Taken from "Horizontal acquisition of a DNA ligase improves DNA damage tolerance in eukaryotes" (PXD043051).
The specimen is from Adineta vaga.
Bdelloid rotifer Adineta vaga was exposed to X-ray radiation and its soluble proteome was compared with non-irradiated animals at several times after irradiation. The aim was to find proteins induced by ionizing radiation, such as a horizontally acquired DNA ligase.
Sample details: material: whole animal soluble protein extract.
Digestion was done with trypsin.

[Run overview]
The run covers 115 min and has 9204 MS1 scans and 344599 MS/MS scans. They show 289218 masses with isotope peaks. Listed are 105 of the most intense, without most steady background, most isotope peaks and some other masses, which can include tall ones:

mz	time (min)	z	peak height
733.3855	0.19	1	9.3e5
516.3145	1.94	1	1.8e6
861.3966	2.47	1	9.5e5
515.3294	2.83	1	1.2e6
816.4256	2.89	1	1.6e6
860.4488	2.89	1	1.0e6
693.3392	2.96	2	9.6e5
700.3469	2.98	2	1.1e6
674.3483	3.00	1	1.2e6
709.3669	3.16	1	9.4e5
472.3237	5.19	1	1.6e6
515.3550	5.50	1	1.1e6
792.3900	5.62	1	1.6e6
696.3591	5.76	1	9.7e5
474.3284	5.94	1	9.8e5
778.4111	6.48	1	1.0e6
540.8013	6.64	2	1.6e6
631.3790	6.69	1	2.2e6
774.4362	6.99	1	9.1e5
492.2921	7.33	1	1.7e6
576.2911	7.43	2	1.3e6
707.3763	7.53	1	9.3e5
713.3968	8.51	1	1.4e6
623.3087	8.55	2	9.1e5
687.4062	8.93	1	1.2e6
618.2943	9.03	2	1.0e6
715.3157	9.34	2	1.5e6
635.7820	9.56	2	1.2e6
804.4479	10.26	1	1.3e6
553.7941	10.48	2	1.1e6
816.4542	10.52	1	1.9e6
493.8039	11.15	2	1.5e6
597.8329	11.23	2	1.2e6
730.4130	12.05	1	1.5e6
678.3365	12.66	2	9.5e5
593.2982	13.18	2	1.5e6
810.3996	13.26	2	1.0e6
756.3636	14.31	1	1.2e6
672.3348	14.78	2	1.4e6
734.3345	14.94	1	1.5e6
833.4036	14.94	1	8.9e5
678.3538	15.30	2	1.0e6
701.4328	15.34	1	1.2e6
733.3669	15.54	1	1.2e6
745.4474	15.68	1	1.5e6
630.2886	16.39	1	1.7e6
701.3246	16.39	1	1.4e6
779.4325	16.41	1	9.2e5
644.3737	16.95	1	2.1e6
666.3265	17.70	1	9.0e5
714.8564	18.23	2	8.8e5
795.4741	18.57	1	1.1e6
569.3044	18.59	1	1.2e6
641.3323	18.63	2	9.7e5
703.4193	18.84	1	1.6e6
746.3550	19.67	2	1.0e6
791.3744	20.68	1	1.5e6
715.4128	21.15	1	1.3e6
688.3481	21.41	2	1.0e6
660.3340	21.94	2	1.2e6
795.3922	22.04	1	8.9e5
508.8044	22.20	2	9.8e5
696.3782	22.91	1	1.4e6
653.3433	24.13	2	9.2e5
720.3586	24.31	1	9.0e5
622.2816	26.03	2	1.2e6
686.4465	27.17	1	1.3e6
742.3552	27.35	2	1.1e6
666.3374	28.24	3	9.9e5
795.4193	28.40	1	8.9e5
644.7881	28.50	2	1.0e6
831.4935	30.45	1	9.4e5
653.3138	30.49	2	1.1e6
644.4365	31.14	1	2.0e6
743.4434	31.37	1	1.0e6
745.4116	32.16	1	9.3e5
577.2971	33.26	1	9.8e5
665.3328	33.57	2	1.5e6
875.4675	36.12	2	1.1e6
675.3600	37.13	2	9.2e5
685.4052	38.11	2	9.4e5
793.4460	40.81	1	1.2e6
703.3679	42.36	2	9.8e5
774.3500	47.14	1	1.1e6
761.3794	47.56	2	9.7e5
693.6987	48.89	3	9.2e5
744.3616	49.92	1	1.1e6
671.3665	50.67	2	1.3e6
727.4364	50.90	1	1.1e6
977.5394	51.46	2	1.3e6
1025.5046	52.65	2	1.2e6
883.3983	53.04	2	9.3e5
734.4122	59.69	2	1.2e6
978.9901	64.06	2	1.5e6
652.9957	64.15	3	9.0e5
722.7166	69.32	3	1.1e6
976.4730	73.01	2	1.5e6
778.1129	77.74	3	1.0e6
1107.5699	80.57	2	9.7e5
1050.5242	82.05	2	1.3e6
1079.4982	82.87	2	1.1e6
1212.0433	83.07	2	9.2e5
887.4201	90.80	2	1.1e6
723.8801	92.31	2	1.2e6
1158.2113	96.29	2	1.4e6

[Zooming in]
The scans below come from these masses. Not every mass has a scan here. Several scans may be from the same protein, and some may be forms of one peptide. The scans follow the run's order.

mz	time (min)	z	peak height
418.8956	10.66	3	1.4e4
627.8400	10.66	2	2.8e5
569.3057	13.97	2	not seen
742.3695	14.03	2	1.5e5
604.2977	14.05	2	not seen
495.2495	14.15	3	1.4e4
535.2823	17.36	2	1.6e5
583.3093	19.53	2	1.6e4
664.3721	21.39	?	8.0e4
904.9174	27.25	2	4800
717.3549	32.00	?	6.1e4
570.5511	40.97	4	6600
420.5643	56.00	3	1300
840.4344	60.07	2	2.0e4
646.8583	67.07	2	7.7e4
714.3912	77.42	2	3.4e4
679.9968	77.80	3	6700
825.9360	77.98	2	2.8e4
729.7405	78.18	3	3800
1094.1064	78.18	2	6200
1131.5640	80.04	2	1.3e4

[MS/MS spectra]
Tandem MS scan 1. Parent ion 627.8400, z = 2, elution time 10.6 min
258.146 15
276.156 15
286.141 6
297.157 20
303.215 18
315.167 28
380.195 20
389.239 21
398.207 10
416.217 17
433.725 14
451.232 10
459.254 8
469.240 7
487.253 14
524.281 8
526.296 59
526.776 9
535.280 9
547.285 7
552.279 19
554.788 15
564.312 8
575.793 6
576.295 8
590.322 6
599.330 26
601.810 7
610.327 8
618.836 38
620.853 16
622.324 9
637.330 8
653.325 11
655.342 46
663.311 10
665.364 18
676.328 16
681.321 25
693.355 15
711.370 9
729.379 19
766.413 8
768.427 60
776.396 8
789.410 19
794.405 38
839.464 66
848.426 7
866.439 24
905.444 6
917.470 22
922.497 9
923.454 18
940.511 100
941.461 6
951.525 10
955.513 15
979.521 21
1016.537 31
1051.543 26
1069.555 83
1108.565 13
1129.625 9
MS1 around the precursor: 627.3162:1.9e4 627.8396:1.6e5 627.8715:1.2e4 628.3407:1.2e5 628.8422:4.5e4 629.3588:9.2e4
Peak annotations: no ion series assigned
Top hit: unassigned

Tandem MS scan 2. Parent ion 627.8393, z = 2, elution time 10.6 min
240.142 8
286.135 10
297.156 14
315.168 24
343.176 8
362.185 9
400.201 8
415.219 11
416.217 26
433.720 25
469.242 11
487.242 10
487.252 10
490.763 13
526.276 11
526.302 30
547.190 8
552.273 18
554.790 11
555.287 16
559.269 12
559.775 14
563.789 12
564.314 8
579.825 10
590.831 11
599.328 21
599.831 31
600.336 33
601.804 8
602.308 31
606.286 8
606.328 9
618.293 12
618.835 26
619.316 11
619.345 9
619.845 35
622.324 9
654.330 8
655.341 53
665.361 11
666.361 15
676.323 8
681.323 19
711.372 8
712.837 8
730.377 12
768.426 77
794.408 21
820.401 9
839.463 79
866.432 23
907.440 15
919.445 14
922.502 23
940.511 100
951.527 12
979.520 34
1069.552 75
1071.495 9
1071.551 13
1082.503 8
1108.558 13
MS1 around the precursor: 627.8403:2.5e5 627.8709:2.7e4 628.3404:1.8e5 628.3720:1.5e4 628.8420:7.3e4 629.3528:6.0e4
Peak annotations: no ion series assigned
Top hit: unidentified

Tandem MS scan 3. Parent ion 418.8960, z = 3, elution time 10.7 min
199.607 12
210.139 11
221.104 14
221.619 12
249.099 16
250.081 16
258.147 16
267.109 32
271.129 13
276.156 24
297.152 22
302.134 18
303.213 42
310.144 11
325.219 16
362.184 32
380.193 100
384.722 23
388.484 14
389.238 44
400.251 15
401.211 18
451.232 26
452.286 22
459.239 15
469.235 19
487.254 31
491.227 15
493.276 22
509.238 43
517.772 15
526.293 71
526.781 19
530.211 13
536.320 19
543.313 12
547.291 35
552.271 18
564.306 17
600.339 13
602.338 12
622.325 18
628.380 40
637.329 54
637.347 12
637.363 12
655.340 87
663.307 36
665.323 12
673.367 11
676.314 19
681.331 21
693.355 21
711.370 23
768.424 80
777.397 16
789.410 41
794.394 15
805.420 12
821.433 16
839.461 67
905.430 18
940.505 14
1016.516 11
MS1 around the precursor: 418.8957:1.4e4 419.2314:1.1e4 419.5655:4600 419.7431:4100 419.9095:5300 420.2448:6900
Peak annotations: 199.607: b4-18^2 | 258.147: y2-18 | 276.156: y2 | 297.152: b3-18 | 302.134: internal D[Methyl]TA | 362.184: internal LEH-18 | 380.193: internal LEH | 384.722: y6^2 | 389.238: y3 | 451.232: internal ALEH | 469.235: b5-18 | 487.254: b5 | 493.276: internal LEHI | 509.238: internal EHIE | 526.293: y4 | 600.339: b6 | 637.329: y5-18 | 655.340: y5 | 711.370: b7-18 | 768.424: y6 | 839.461: y7 | 940.505: y8
Top hit: GKD[Methyl]TALEHIEK (leaning); or GK[Methyl]DTALEHIEK (doubtful)
From: Uncharacterized protein (EDS130_LOCUS20753, A0A814Q6E6, Adineta ricciae)

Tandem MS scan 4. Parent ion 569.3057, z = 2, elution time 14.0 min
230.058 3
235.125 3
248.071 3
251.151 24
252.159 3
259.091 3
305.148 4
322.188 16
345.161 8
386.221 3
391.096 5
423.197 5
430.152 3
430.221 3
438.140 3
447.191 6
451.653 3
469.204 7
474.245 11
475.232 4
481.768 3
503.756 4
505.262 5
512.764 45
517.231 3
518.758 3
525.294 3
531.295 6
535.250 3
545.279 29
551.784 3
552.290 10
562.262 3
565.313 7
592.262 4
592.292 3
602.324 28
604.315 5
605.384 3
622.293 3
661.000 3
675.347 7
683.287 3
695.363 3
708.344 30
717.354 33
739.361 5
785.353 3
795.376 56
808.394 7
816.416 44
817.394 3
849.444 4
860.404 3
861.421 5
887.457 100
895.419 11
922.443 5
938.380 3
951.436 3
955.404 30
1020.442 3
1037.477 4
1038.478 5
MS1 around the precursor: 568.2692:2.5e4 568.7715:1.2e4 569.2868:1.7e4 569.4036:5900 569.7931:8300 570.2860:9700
Peak annotations: 251.151: b2 | 322.188: b3 | 423.197: internal HAVD | 503.756: y9-18^2 | 512.764: y9^2 | 531.295: y4 | 602.324: y5 | 717.354: y6 | 816.416: y7 | 887.457: y8
Top hit: LHAVDAQVER (fairly confident)
From: WD repeat-containing protein 65 (EDS130_LOCUS3910, A0A813RHW4, Adineta ricciae)

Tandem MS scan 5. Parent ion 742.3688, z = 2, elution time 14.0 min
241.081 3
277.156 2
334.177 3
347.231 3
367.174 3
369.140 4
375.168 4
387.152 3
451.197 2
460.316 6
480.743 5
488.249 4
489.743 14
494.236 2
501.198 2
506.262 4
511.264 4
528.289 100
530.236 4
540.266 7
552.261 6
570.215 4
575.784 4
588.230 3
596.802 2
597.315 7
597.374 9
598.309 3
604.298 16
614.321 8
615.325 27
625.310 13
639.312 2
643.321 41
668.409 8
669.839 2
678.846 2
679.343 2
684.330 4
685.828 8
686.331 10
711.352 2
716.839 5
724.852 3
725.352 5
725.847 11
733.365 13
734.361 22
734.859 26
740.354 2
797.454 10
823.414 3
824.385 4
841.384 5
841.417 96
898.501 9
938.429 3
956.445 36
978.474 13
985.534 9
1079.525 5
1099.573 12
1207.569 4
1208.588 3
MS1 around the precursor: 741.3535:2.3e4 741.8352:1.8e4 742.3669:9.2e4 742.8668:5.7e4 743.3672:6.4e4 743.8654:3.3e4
Peak annotations: 277.156: b2 | 334.177: b3 | 367.174: internal GATH | 451.197: internal HPTD | 480.743: y8-18^2 | 488.249: b5-18 | 489.743: y8^2 | 506.262: b5 | 511.264: y4-17 | 528.289: y4 | 540.266: y9^2 | 575.784: y10^2 | 604.298: y11^2 | 615.325: a6 | 625.310: b6-18 | 643.321: b6 | 685.828: y12^2 | 686.331: y12^2 13C | 733.365: p-18^2 | 823.414: b8-18 | 824.385: y7-17 | 841.417: b8 | 938.429: b9-18 | 956.445: b9 | 978.474: y8 | 1079.525: y9 | 1207.569: y11
Top hit: IYGATHPTDPQQR (confident)
From: Maltose/galactoside acetyltransferase domain-containing protein (XAT740_LOCUS9034, A0A814B085, Adineta ricciae)
Another precursor seems to contribute: EEQNSTEAHLTVK/2 at m/z 743.36, with 347.231: y3 | 387.152: b3 | 460.316: y4 | 501.198: b4 | 588.230: b5 | 597.374: y5 | 668.409: y6 | 797.454: y7 | 898.501: y8 | 985.534: y9 | 1099.573: y10

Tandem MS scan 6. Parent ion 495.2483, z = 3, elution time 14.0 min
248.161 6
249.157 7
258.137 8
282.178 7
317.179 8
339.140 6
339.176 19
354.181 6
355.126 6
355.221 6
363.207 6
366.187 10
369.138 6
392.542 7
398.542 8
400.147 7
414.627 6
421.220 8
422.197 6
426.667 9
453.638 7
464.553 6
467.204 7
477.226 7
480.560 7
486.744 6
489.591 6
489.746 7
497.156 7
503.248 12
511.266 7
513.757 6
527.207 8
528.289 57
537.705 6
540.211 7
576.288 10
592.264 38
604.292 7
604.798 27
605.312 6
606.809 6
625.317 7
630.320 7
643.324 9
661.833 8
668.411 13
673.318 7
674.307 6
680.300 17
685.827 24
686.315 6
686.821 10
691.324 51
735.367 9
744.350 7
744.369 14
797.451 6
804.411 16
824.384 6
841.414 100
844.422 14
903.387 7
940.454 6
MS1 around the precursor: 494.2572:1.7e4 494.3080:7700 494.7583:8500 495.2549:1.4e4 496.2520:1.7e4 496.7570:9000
The same neutral mass as scan 5, in a different charge state and at about the same time. Recurring here: scan 5's b6, b8, y4, y8^2, y11^2 and y12^2.
Peak annotations: 249.157: a2 | 354.181: internal PQQ | 421.220: b8^2 | 489.746: y8^2 | 511.266: y4-17 | 528.289: y4 | 604.292: y11^2 | 625.317: b6-18 | 643.324: b6 | 685.827: y12^2 | 744.369: y6 | 824.384: y7-17 | 841.414: b8
Top hit: IYGATHPTDPQQR (confident)
From: Maltose/galactoside acetyltransferase domain-containing protein (XAT740_LOCUS9034, A0A814B085, Adineta ricciae)

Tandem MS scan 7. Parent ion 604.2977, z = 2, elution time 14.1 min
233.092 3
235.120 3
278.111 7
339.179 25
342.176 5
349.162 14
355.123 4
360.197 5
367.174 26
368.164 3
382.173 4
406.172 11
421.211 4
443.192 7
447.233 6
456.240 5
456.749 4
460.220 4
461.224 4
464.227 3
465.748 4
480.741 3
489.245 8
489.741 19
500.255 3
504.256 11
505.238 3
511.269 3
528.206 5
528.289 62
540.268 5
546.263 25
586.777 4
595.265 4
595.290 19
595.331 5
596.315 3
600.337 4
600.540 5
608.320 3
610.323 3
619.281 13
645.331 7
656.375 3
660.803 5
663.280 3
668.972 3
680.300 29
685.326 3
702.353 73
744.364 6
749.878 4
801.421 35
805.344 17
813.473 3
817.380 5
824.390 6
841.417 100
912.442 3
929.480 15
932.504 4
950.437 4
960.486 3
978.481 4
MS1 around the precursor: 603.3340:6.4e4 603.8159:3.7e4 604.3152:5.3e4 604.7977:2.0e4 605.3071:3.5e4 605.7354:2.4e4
Compared with scan 5, this peptide measures about 276.14 Da lighter. Shared peaks include that scan's y4, y8, y8^2 and y9^2. Moved by the same mass: scan 5's b6 to 367.174 (b4 here), b9 to 680.300 (b7 here).
Peak annotations: 235.120: internal HP | 339.179: a4 | 349.162: b4-18 | 367.174: b4 | 421.211: y7^2 | 464.227: b5 | 480.741: y8-18^2 | 489.741: y8^2 | 511.269: y4-17 | 528.289: y4 | 540.268: y9^2 | 595.290: p-18^2 | 680.300: b7 | 744.364: y6 | 824.390: y7-17 | 841.417: y7 | 978.481: y8
Top hit: GATHPTDPQQR (confident)
From: Maltose/galactoside acetyltransferase domain-containing protein (XAT740_LOCUS9034, A0A814B085, Adineta ricciae)

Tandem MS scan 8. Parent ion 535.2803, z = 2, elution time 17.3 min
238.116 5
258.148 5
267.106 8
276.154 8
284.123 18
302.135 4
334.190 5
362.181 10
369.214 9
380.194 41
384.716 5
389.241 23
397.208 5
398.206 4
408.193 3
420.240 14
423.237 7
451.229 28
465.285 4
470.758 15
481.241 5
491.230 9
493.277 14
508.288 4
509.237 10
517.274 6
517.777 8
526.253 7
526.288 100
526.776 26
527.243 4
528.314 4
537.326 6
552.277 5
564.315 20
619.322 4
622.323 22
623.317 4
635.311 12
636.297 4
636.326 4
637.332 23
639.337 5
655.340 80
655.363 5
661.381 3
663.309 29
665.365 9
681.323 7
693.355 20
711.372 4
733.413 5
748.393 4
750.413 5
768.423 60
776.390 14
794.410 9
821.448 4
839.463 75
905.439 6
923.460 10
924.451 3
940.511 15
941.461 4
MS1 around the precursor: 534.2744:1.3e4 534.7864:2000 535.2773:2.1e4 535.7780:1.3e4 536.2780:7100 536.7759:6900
Peak annotations: no ion series assigned
Top hit: not identified

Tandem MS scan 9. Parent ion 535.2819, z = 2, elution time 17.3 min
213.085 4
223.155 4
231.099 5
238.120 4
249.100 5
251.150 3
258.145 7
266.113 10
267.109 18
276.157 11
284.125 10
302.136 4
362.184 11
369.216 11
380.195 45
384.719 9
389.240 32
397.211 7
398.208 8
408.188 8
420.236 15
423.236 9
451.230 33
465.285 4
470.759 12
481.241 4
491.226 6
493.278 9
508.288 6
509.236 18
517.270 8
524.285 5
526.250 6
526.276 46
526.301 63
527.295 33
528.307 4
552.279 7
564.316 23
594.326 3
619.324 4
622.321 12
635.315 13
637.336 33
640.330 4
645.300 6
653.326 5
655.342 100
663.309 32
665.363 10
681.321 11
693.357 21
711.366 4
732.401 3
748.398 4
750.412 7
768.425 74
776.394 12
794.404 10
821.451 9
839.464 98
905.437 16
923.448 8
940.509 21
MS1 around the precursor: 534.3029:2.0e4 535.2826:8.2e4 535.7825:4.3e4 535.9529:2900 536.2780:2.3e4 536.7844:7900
Peak annotations: no ion series assigned
Top hit: not identified

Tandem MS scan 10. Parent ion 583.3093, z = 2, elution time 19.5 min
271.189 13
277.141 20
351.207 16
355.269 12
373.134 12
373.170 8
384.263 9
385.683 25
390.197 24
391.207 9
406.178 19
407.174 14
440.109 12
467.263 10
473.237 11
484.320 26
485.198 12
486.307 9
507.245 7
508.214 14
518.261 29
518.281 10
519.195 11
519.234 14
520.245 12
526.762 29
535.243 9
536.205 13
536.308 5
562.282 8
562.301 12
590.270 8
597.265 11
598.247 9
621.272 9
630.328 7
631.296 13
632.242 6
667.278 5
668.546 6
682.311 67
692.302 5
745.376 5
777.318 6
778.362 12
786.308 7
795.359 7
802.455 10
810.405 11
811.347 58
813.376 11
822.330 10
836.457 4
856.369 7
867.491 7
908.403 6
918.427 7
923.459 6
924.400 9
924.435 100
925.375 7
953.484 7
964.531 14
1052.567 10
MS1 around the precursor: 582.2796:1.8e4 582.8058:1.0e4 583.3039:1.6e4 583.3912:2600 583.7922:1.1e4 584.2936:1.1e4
Peak annotations: 355.269: b3 | 373.134: internal ENE | 373.170: y3-17 | 390.197: y3 | 406.178: y6^2 | 484.320: b4 | 518.261: y8-17^2 | 519.234: y4 | 526.762: y8^2 | 535.243: internal LEYE | 682.311: y5 | 811.347: y6 | 924.435: y7
Top hit: LKLEYENEK (confident)
From: WD repeat-containing protein 65 (EDS130_LOCUS3910, A0A813RHW4, Adineta ricciae)

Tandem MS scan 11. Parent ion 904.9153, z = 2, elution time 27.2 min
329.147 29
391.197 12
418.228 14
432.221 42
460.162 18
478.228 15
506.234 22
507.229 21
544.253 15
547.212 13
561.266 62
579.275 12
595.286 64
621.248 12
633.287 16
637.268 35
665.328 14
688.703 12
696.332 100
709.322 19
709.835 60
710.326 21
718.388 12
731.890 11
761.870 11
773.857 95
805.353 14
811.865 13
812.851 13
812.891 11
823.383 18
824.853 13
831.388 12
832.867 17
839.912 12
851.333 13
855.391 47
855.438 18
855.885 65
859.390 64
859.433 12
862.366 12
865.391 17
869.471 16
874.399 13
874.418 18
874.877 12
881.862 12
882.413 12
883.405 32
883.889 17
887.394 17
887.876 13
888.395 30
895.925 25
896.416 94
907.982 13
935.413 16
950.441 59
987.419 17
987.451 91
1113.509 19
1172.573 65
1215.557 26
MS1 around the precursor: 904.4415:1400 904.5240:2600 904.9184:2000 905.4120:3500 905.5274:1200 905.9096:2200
Peak annotations: 432.221: y3 | 478.228: a4 | 506.234: b4 | 595.286: y4 | 637.268: b5 | 696.332: y5 | 709.322: y10^2 | 773.857: y11^2 | 805.353: b6-17 | 855.391: y12^2 | 859.390: y6 | 895.925: p-18^2 | 896.416: p-17^2 | 950.441: b7 | 987.451: y7 | 1113.509: b8 | 1172.573: y8
Top hit: VYENMK[Carbamidomethyl]QYTYEQR (fairly confident)
From: Uncharacterized protein (EDS130_LOCUS20753, A0A814Q6E6, Adineta ricciae)

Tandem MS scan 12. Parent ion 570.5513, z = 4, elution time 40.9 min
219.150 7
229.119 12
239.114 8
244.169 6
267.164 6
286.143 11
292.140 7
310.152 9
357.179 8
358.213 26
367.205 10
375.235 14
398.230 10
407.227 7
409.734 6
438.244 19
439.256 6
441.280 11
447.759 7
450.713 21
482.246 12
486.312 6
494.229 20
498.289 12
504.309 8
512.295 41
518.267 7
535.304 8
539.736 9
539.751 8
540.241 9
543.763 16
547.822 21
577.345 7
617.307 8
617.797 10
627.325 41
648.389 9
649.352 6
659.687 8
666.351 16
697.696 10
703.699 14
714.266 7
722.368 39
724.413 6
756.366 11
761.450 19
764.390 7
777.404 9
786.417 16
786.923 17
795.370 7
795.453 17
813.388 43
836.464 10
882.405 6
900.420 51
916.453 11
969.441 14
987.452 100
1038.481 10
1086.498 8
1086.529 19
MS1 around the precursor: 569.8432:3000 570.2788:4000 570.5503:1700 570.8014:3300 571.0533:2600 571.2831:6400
Peak annotations: 229.119: internal DI | 239.114: internal HT | 358.213: y3-17 | 375.235: y3 | 450.713: y8^2 | 486.312: internal KPLF | 494.229: y9^2 | 512.295: y4 | 543.763: y10^2 | 627.325: y5 | 722.368: y13^2 | 756.366: y6 | 777.404: y14-18^2 | 786.417: y14^2 | 786.923: y14^2 13C | 795.370: y7-18 | 813.388: y7 | 882.405: y8-18 | 900.420: y8 | 969.441: y9-18 | 987.452: y9 | 1086.529: y10
Top hit: GVDIAIHKPLFVSSGEDHTVR selected as M+2 (fairly confident)
From: WD repeat-containing protein 65 (EDS130_LOCUS3910, A0A813RHW4, Adineta ricciae)

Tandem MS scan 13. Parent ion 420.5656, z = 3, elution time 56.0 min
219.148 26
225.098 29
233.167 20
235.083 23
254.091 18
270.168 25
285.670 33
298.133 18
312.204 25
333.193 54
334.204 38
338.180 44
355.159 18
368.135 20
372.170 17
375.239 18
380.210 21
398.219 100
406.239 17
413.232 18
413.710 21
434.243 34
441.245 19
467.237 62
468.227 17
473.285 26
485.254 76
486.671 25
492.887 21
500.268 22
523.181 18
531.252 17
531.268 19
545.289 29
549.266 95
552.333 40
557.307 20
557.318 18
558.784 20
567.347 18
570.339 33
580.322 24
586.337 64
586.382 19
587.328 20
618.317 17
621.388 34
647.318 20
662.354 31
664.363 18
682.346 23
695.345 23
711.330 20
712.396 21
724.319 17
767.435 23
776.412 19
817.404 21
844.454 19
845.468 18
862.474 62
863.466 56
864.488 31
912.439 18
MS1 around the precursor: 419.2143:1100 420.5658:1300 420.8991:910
Peak annotations: 233.167: a2 | 333.193: y2 | 372.170: internal FHS | 380.210: b3-18 | 398.219: b3 | 434.243: y3 | 467.237: b4-18 | 485.254: b4 | 500.268: y8^2 | 531.252: y4-18 | 549.266: y4 | 580.322: b5-18 | 662.354: y5 | 844.454: y7-18 | 862.474: y7
Top hit: LFHSLIDTWK (confident)
From: Uncharacterized protein (EDS130_LOCUS7342, A0A813W8N0, Adineta ricciae)

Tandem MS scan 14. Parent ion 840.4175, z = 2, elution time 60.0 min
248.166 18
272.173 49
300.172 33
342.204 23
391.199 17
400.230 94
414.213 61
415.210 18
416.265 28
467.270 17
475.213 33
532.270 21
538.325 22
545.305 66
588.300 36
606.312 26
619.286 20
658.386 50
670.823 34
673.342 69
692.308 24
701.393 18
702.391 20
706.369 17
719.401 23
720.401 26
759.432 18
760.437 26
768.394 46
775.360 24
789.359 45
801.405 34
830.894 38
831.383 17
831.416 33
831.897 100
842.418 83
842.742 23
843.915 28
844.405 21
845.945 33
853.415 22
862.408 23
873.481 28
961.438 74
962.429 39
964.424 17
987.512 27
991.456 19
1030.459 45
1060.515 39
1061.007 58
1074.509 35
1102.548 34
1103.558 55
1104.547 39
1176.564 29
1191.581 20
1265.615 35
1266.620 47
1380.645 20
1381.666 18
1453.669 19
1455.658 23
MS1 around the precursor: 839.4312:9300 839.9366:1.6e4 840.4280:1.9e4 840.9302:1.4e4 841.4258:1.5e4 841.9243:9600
Peak annotations: 272.173: a2 | 300.172: b2 | 414.213: b3 | 416.265: y3 | 545.305: y4 | 658.386: y5 | 759.432: y6 | 775.360: y12-17^2 | 789.359: b6-18 | 831.416: p-18^2 | 831.897: p-17^2 | 873.481: y7 | 1103.558: y9 | 1266.620: y10
Top hit: LWNYETNTLEQIR (fairly confident)
From: a variant or close relative of WD repeat-containing protein 65 (EDS130_LOCUS3910, A0A813RHW4, Adineta ricciae)

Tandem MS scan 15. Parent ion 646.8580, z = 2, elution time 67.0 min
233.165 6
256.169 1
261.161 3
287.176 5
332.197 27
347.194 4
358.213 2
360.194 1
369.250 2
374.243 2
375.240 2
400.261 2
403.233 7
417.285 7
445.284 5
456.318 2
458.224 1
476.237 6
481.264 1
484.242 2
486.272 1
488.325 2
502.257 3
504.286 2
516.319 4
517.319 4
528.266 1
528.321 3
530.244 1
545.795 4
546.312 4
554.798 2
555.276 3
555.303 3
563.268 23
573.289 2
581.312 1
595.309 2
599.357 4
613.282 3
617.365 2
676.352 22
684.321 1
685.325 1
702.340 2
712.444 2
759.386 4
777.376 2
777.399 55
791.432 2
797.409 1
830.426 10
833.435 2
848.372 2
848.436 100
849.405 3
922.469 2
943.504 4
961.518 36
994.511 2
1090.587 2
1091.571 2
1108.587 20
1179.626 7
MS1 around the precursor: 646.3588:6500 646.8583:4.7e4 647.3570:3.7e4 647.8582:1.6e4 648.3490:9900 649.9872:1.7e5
Peak annotations: 233.165: internal FL-28 | 261.161: internal FL | 332.197: b3 | 347.194: y3 | 403.233: internal AFLA | 417.285: a4 | 445.284: b4 | 458.224: y4-18 | 476.237: y4 | 481.264: y9^2 | 488.325: a5 | 516.319: b5 | 545.795: y10-18^2 | 554.798: y10^2 | 563.268: y5 | 581.312: y11-18^2 | 599.357: b6-18 | 617.365: b6 | 676.352: y6 | 712.444: b7-18 | 759.386: y7-18 | 777.399: y7 | 830.426: y8-18 | 848.436: y8 | 943.504: y9-18 | 961.518: y9 | 1090.587: y10-18 | 1091.571: y10-17 | 1108.587: y10 | 1179.626: y11
Top hit: LAFLATLSEAEK (confident)
From: Uncharacterized protein (EDS130_LOCUS20753, A0A814Q6E6, Adineta ricciae)

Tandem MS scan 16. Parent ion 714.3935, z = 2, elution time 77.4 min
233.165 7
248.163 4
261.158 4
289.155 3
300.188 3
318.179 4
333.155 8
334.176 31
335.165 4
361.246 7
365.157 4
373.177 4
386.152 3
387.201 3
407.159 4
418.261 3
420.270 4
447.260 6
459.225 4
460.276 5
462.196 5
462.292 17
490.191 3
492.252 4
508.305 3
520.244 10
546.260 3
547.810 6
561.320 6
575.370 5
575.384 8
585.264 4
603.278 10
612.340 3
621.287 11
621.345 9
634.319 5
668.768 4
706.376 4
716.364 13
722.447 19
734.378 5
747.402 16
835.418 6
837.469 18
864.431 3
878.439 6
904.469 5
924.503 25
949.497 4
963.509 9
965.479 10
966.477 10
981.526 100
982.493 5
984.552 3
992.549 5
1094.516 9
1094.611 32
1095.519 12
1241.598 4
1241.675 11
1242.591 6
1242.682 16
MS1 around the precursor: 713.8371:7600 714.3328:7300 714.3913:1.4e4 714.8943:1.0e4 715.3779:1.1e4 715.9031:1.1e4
Peak annotations: 233.165: internal FL-28 | 248.163: y2 | 261.158: internal FL | 318.179: internal FLG | 334.176: b3 | 361.246: y3 | 407.159: internal GSDF | 447.260: b4 | 462.292: y4 | 547.810: y10^2 | 575.370: y5 | 612.340: y11-18^2 | 621.345: y11^2 | 722.447: y6 | 837.469: y7 | 924.503: y8 | 963.509: y9-18 | 966.477: b9 | 981.526: y9 | 1094.611: y10 | 1241.675: y11 | 1242.682: y11 13C
Top hit: SVFLGSDFITITK (confident)
From: NFU1 iron-sulfur cluster scaffold homolog, mitochondrial (BJG266_LOCUS25309, A0A815L2A5, Adineta steineri)
Another precursor seems to contribute: NAFESMWTELAK/2 at m/z 713.84, with 333.155: b3 | 460.276: y4 | 462.196: b4 | 561.320: y5 | 747.402: y6 | 878.439: y7 | 965.479: y8 | 1094.516: y9

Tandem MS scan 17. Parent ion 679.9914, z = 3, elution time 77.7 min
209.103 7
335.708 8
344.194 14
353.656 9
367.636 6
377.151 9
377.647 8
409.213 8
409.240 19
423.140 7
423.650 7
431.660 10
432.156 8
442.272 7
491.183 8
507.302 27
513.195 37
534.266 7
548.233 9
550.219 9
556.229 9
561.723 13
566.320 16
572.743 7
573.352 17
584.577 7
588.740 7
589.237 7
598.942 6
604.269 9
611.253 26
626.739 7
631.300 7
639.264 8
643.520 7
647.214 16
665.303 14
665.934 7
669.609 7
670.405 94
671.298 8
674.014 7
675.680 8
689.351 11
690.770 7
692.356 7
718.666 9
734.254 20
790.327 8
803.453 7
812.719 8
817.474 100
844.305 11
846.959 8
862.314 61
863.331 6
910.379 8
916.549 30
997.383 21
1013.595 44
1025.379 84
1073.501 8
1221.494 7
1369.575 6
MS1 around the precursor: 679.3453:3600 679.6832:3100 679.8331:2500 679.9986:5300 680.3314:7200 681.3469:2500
Peak annotations: 335.708: y5^2 | 367.636: b6^2 | 409.240: y6^2 | 423.140: b7-17^2 | 431.660: b7^2 | 507.302: y8^2 | 513.195: b8^2 | 561.723: b9^2 | 573.352: y4 | 611.253: b10^2 | 647.214: b5 | 670.405: y5 | 734.254: b6 | 817.474: y6 | 844.305: b7-18 | 862.314: b7 | 916.549: y7 | 997.383: a8 | 1013.595: y8 | 1025.379: b8 | 1221.494: b10
Top hit: SFHDC[Carbamidomethyl]SQYPVFPWVLR (confident)
From: Uncharacterized protein (EDS130_LOCUS7342, A0A813W8N0, Adineta ricciae)

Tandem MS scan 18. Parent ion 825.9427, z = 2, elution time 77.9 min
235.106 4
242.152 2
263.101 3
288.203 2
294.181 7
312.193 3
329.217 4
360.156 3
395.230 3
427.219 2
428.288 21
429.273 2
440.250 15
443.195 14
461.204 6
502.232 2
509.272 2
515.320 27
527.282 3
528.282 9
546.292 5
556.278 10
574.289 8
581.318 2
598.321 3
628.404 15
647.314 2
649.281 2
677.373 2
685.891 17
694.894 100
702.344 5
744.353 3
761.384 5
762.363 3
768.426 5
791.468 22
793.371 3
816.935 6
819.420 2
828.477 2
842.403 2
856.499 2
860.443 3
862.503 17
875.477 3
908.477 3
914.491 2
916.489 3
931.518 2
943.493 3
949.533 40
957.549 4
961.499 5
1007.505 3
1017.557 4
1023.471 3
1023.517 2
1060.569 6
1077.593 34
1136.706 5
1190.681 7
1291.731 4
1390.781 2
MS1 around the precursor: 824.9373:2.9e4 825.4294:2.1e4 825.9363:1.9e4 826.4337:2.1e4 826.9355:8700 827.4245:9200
Peak annotations: no ion series assigned
Top hit: unidentified

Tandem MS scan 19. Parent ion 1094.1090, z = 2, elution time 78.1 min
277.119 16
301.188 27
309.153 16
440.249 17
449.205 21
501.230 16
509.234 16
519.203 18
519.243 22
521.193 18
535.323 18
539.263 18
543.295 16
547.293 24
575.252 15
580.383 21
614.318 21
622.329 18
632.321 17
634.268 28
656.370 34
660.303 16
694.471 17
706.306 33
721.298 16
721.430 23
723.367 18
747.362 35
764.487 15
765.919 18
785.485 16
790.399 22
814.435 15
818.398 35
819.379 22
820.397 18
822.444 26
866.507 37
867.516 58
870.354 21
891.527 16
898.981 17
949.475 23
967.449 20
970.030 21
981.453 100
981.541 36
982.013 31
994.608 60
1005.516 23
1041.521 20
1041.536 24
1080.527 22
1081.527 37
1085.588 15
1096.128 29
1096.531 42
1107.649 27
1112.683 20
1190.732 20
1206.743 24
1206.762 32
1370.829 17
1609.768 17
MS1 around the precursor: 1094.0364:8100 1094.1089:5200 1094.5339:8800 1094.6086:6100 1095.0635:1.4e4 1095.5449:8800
Peak annotations: 301.188: y3 | 449.205: internal DAYV | 521.193: internal FEED | 543.295: y5 | 614.318: b5-18 | 632.321: b5 | 656.370: y6 | 747.362: b6 | 790.399: a7 | 818.398: b7 | 866.507: y8 | 898.981: y16-17^2 | 981.453: b8 | 994.608: y9 | 1080.527: b9 | 1085.588: p-17^2 | 1206.762: y11
Top hit: LLFEEDAYVIKPLIQNPGK (confident)
From: Uncharacterized protein (EDS130_LOCUS7342, A0A813W8N0, Adineta ricciae)

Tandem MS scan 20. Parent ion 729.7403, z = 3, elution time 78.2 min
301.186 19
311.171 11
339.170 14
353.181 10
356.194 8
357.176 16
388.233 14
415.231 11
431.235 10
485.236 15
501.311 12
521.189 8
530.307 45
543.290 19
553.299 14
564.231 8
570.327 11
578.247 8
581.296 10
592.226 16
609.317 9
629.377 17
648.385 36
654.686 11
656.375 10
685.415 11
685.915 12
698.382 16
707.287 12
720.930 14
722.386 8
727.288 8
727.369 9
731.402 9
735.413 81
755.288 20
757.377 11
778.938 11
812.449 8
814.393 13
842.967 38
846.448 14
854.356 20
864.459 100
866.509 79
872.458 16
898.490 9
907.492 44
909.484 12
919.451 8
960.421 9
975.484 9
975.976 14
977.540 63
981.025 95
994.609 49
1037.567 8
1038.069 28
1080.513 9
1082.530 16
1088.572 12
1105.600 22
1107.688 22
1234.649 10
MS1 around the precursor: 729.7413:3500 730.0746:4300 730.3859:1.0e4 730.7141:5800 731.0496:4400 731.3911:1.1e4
Same neutral mass as scan 19, in a different charge state and at about the same time. Shared peaks include that scan's y3, y5, y6, y8 and y9.
Peak annotations: 301.186: y3 | 356.194: internal IQN | 415.231: y4 | 521.189: internal FEED | 543.290: y5 | 656.375: y6 | 685.415: y12^2 | 685.915: y12^2 13C | 720.930: y13^2 | 842.967: y15^2 | 866.509: y8 | 898.490: y16-18^2 | 907.492: y16^2 | 981.025: y17^2 | 994.609: y9 | 1037.567: y18^2 | 1107.688: y10
Top hit: LLFEEDAYVIKPLIQNPGK (confident)
From: Uncharacterized protein (EDS130_LOCUS7342, A0A813W8N0, Adineta ricciae)

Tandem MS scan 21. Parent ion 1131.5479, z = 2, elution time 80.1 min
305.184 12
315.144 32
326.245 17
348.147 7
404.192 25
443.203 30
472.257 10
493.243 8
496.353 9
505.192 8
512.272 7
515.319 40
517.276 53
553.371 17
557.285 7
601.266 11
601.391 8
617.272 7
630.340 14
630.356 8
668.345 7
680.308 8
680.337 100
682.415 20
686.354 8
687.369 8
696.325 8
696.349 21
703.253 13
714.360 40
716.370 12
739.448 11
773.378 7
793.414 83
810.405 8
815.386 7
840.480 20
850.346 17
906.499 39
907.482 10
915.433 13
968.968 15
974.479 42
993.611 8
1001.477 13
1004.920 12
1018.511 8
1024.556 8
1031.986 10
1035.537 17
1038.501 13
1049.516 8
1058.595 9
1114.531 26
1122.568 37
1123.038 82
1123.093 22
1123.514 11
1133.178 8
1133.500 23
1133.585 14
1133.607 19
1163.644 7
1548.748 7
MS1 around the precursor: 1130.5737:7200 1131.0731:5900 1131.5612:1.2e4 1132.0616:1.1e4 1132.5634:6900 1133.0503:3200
Peak annotations: 315.144: b2 | 404.192: y3 | 443.203: b3 | 517.276: y4 | 601.266: b5 | 680.337: y5 | 696.349: b6-18 | 714.360: b6 | 793.414: y6 | 906.499: y7 | 915.433: b8 | 974.479: y16^2 | 1038.501: y17^2 | 1123.038: p-17^2 | 1548.748: y12
Top hit: WQQGTISNYDYLLYLNDR (confident)
From: a variant or close relative of Uncharacterized protein (EDS130_LOCUS7342, A0A813W8N0, Adineta ricciae)

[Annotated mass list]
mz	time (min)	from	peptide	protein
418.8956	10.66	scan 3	GKD[Methyl]TALEHIEK (site uncertain)	Uncharacterized protein (A0A814Q6E6)
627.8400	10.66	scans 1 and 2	unknown	-
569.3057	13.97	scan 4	LHAVDAQVER	WD repeat-containing protein 65 (A0A813RHW4)
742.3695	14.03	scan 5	IYGATHPTDPQQR	Maltose/galactoside acetyltransferase domain-containing protein (A0A814B085)
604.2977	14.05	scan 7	GATHPTDPQQR	Maltose/galactoside acetyltransferase domain-containing protein (A0A814B085)
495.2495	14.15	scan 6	IYGATHPTDPQQR	Maltose/galactoside acetyltransferase domain-containing protein (A0A814B085)
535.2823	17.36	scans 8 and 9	unknown	-
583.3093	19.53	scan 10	LKLEYENEK	WD repeat-containing protein 65 (A0A813RHW4)
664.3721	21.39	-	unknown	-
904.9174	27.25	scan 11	VYENMK[Carbamidomethyl]QYTYEQR	Uncharacterized protein (A0A814Q6E6)
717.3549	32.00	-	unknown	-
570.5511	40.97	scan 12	GVDIAIHKPLFVSSGEDHTVR selected as M+2	WD repeat-containing protein 65 (A0A813RHW4)
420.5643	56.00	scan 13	LFHSLIDTWK	Uncharacterized protein (A0A813W8N0)
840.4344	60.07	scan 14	LWNYETNTLEQIR	a variant or close relative of WD repeat-containing protein 65 (A0A813RHW4)
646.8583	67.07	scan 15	LAFLATLSEAEK	Uncharacterized protein (A0A814Q6E6)
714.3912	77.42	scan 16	SVFLGSDFITITK	NFU1 iron-sulfur cluster scaffold homolog, mitochondrial (A0A815L2A5)
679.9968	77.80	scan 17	SFHDC[Carbamidomethyl]SQYPVFPWVLR	Uncharacterized protein (A0A813W8N0)
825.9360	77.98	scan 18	unknown	-
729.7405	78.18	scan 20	LLFEEDAYVIKPLIQNPGK	Uncharacterized protein (A0A813W8N0)
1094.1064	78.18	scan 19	LLFEEDAYVIKPLIQNPGK	Uncharacterized protein (A0A813W8N0)
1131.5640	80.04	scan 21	WQQGTISNYDYLLYLNDR	a variant or close relative of Uncharacterized protein (A0A813W8N0)

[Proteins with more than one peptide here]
- Scans 3, 11 and 15: 3 peptides of Uncharacterized protein (EDS130_LOCUS20753, A0A814Q6E6, Adineta ricciae). These scans cover residues 6-16, 19-30 and 59-71 of its 143 residues.
- Scans 4, 10, 12 and 14: 4 peptides of WD repeat-containing protein 65 (EDS130_LOCUS3910, A0A813RHW4, Adineta ricciae) or of its close relatives.
- Scans 5, 6 and 7: 2 peptides of Maltose/galactoside acetyltransferase domain-containing protein (XAT740_LOCUS9034, A0A814B085, Adineta ricciae). These scans cover residues 113-125 of its 212 residues.
- Scans 13, 17, 19, 20 and 21: 4 peptides of Uncharacterized protein (EDS130_LOCUS7342, A0A813W8N0, Adineta ricciae) or of its close relatives.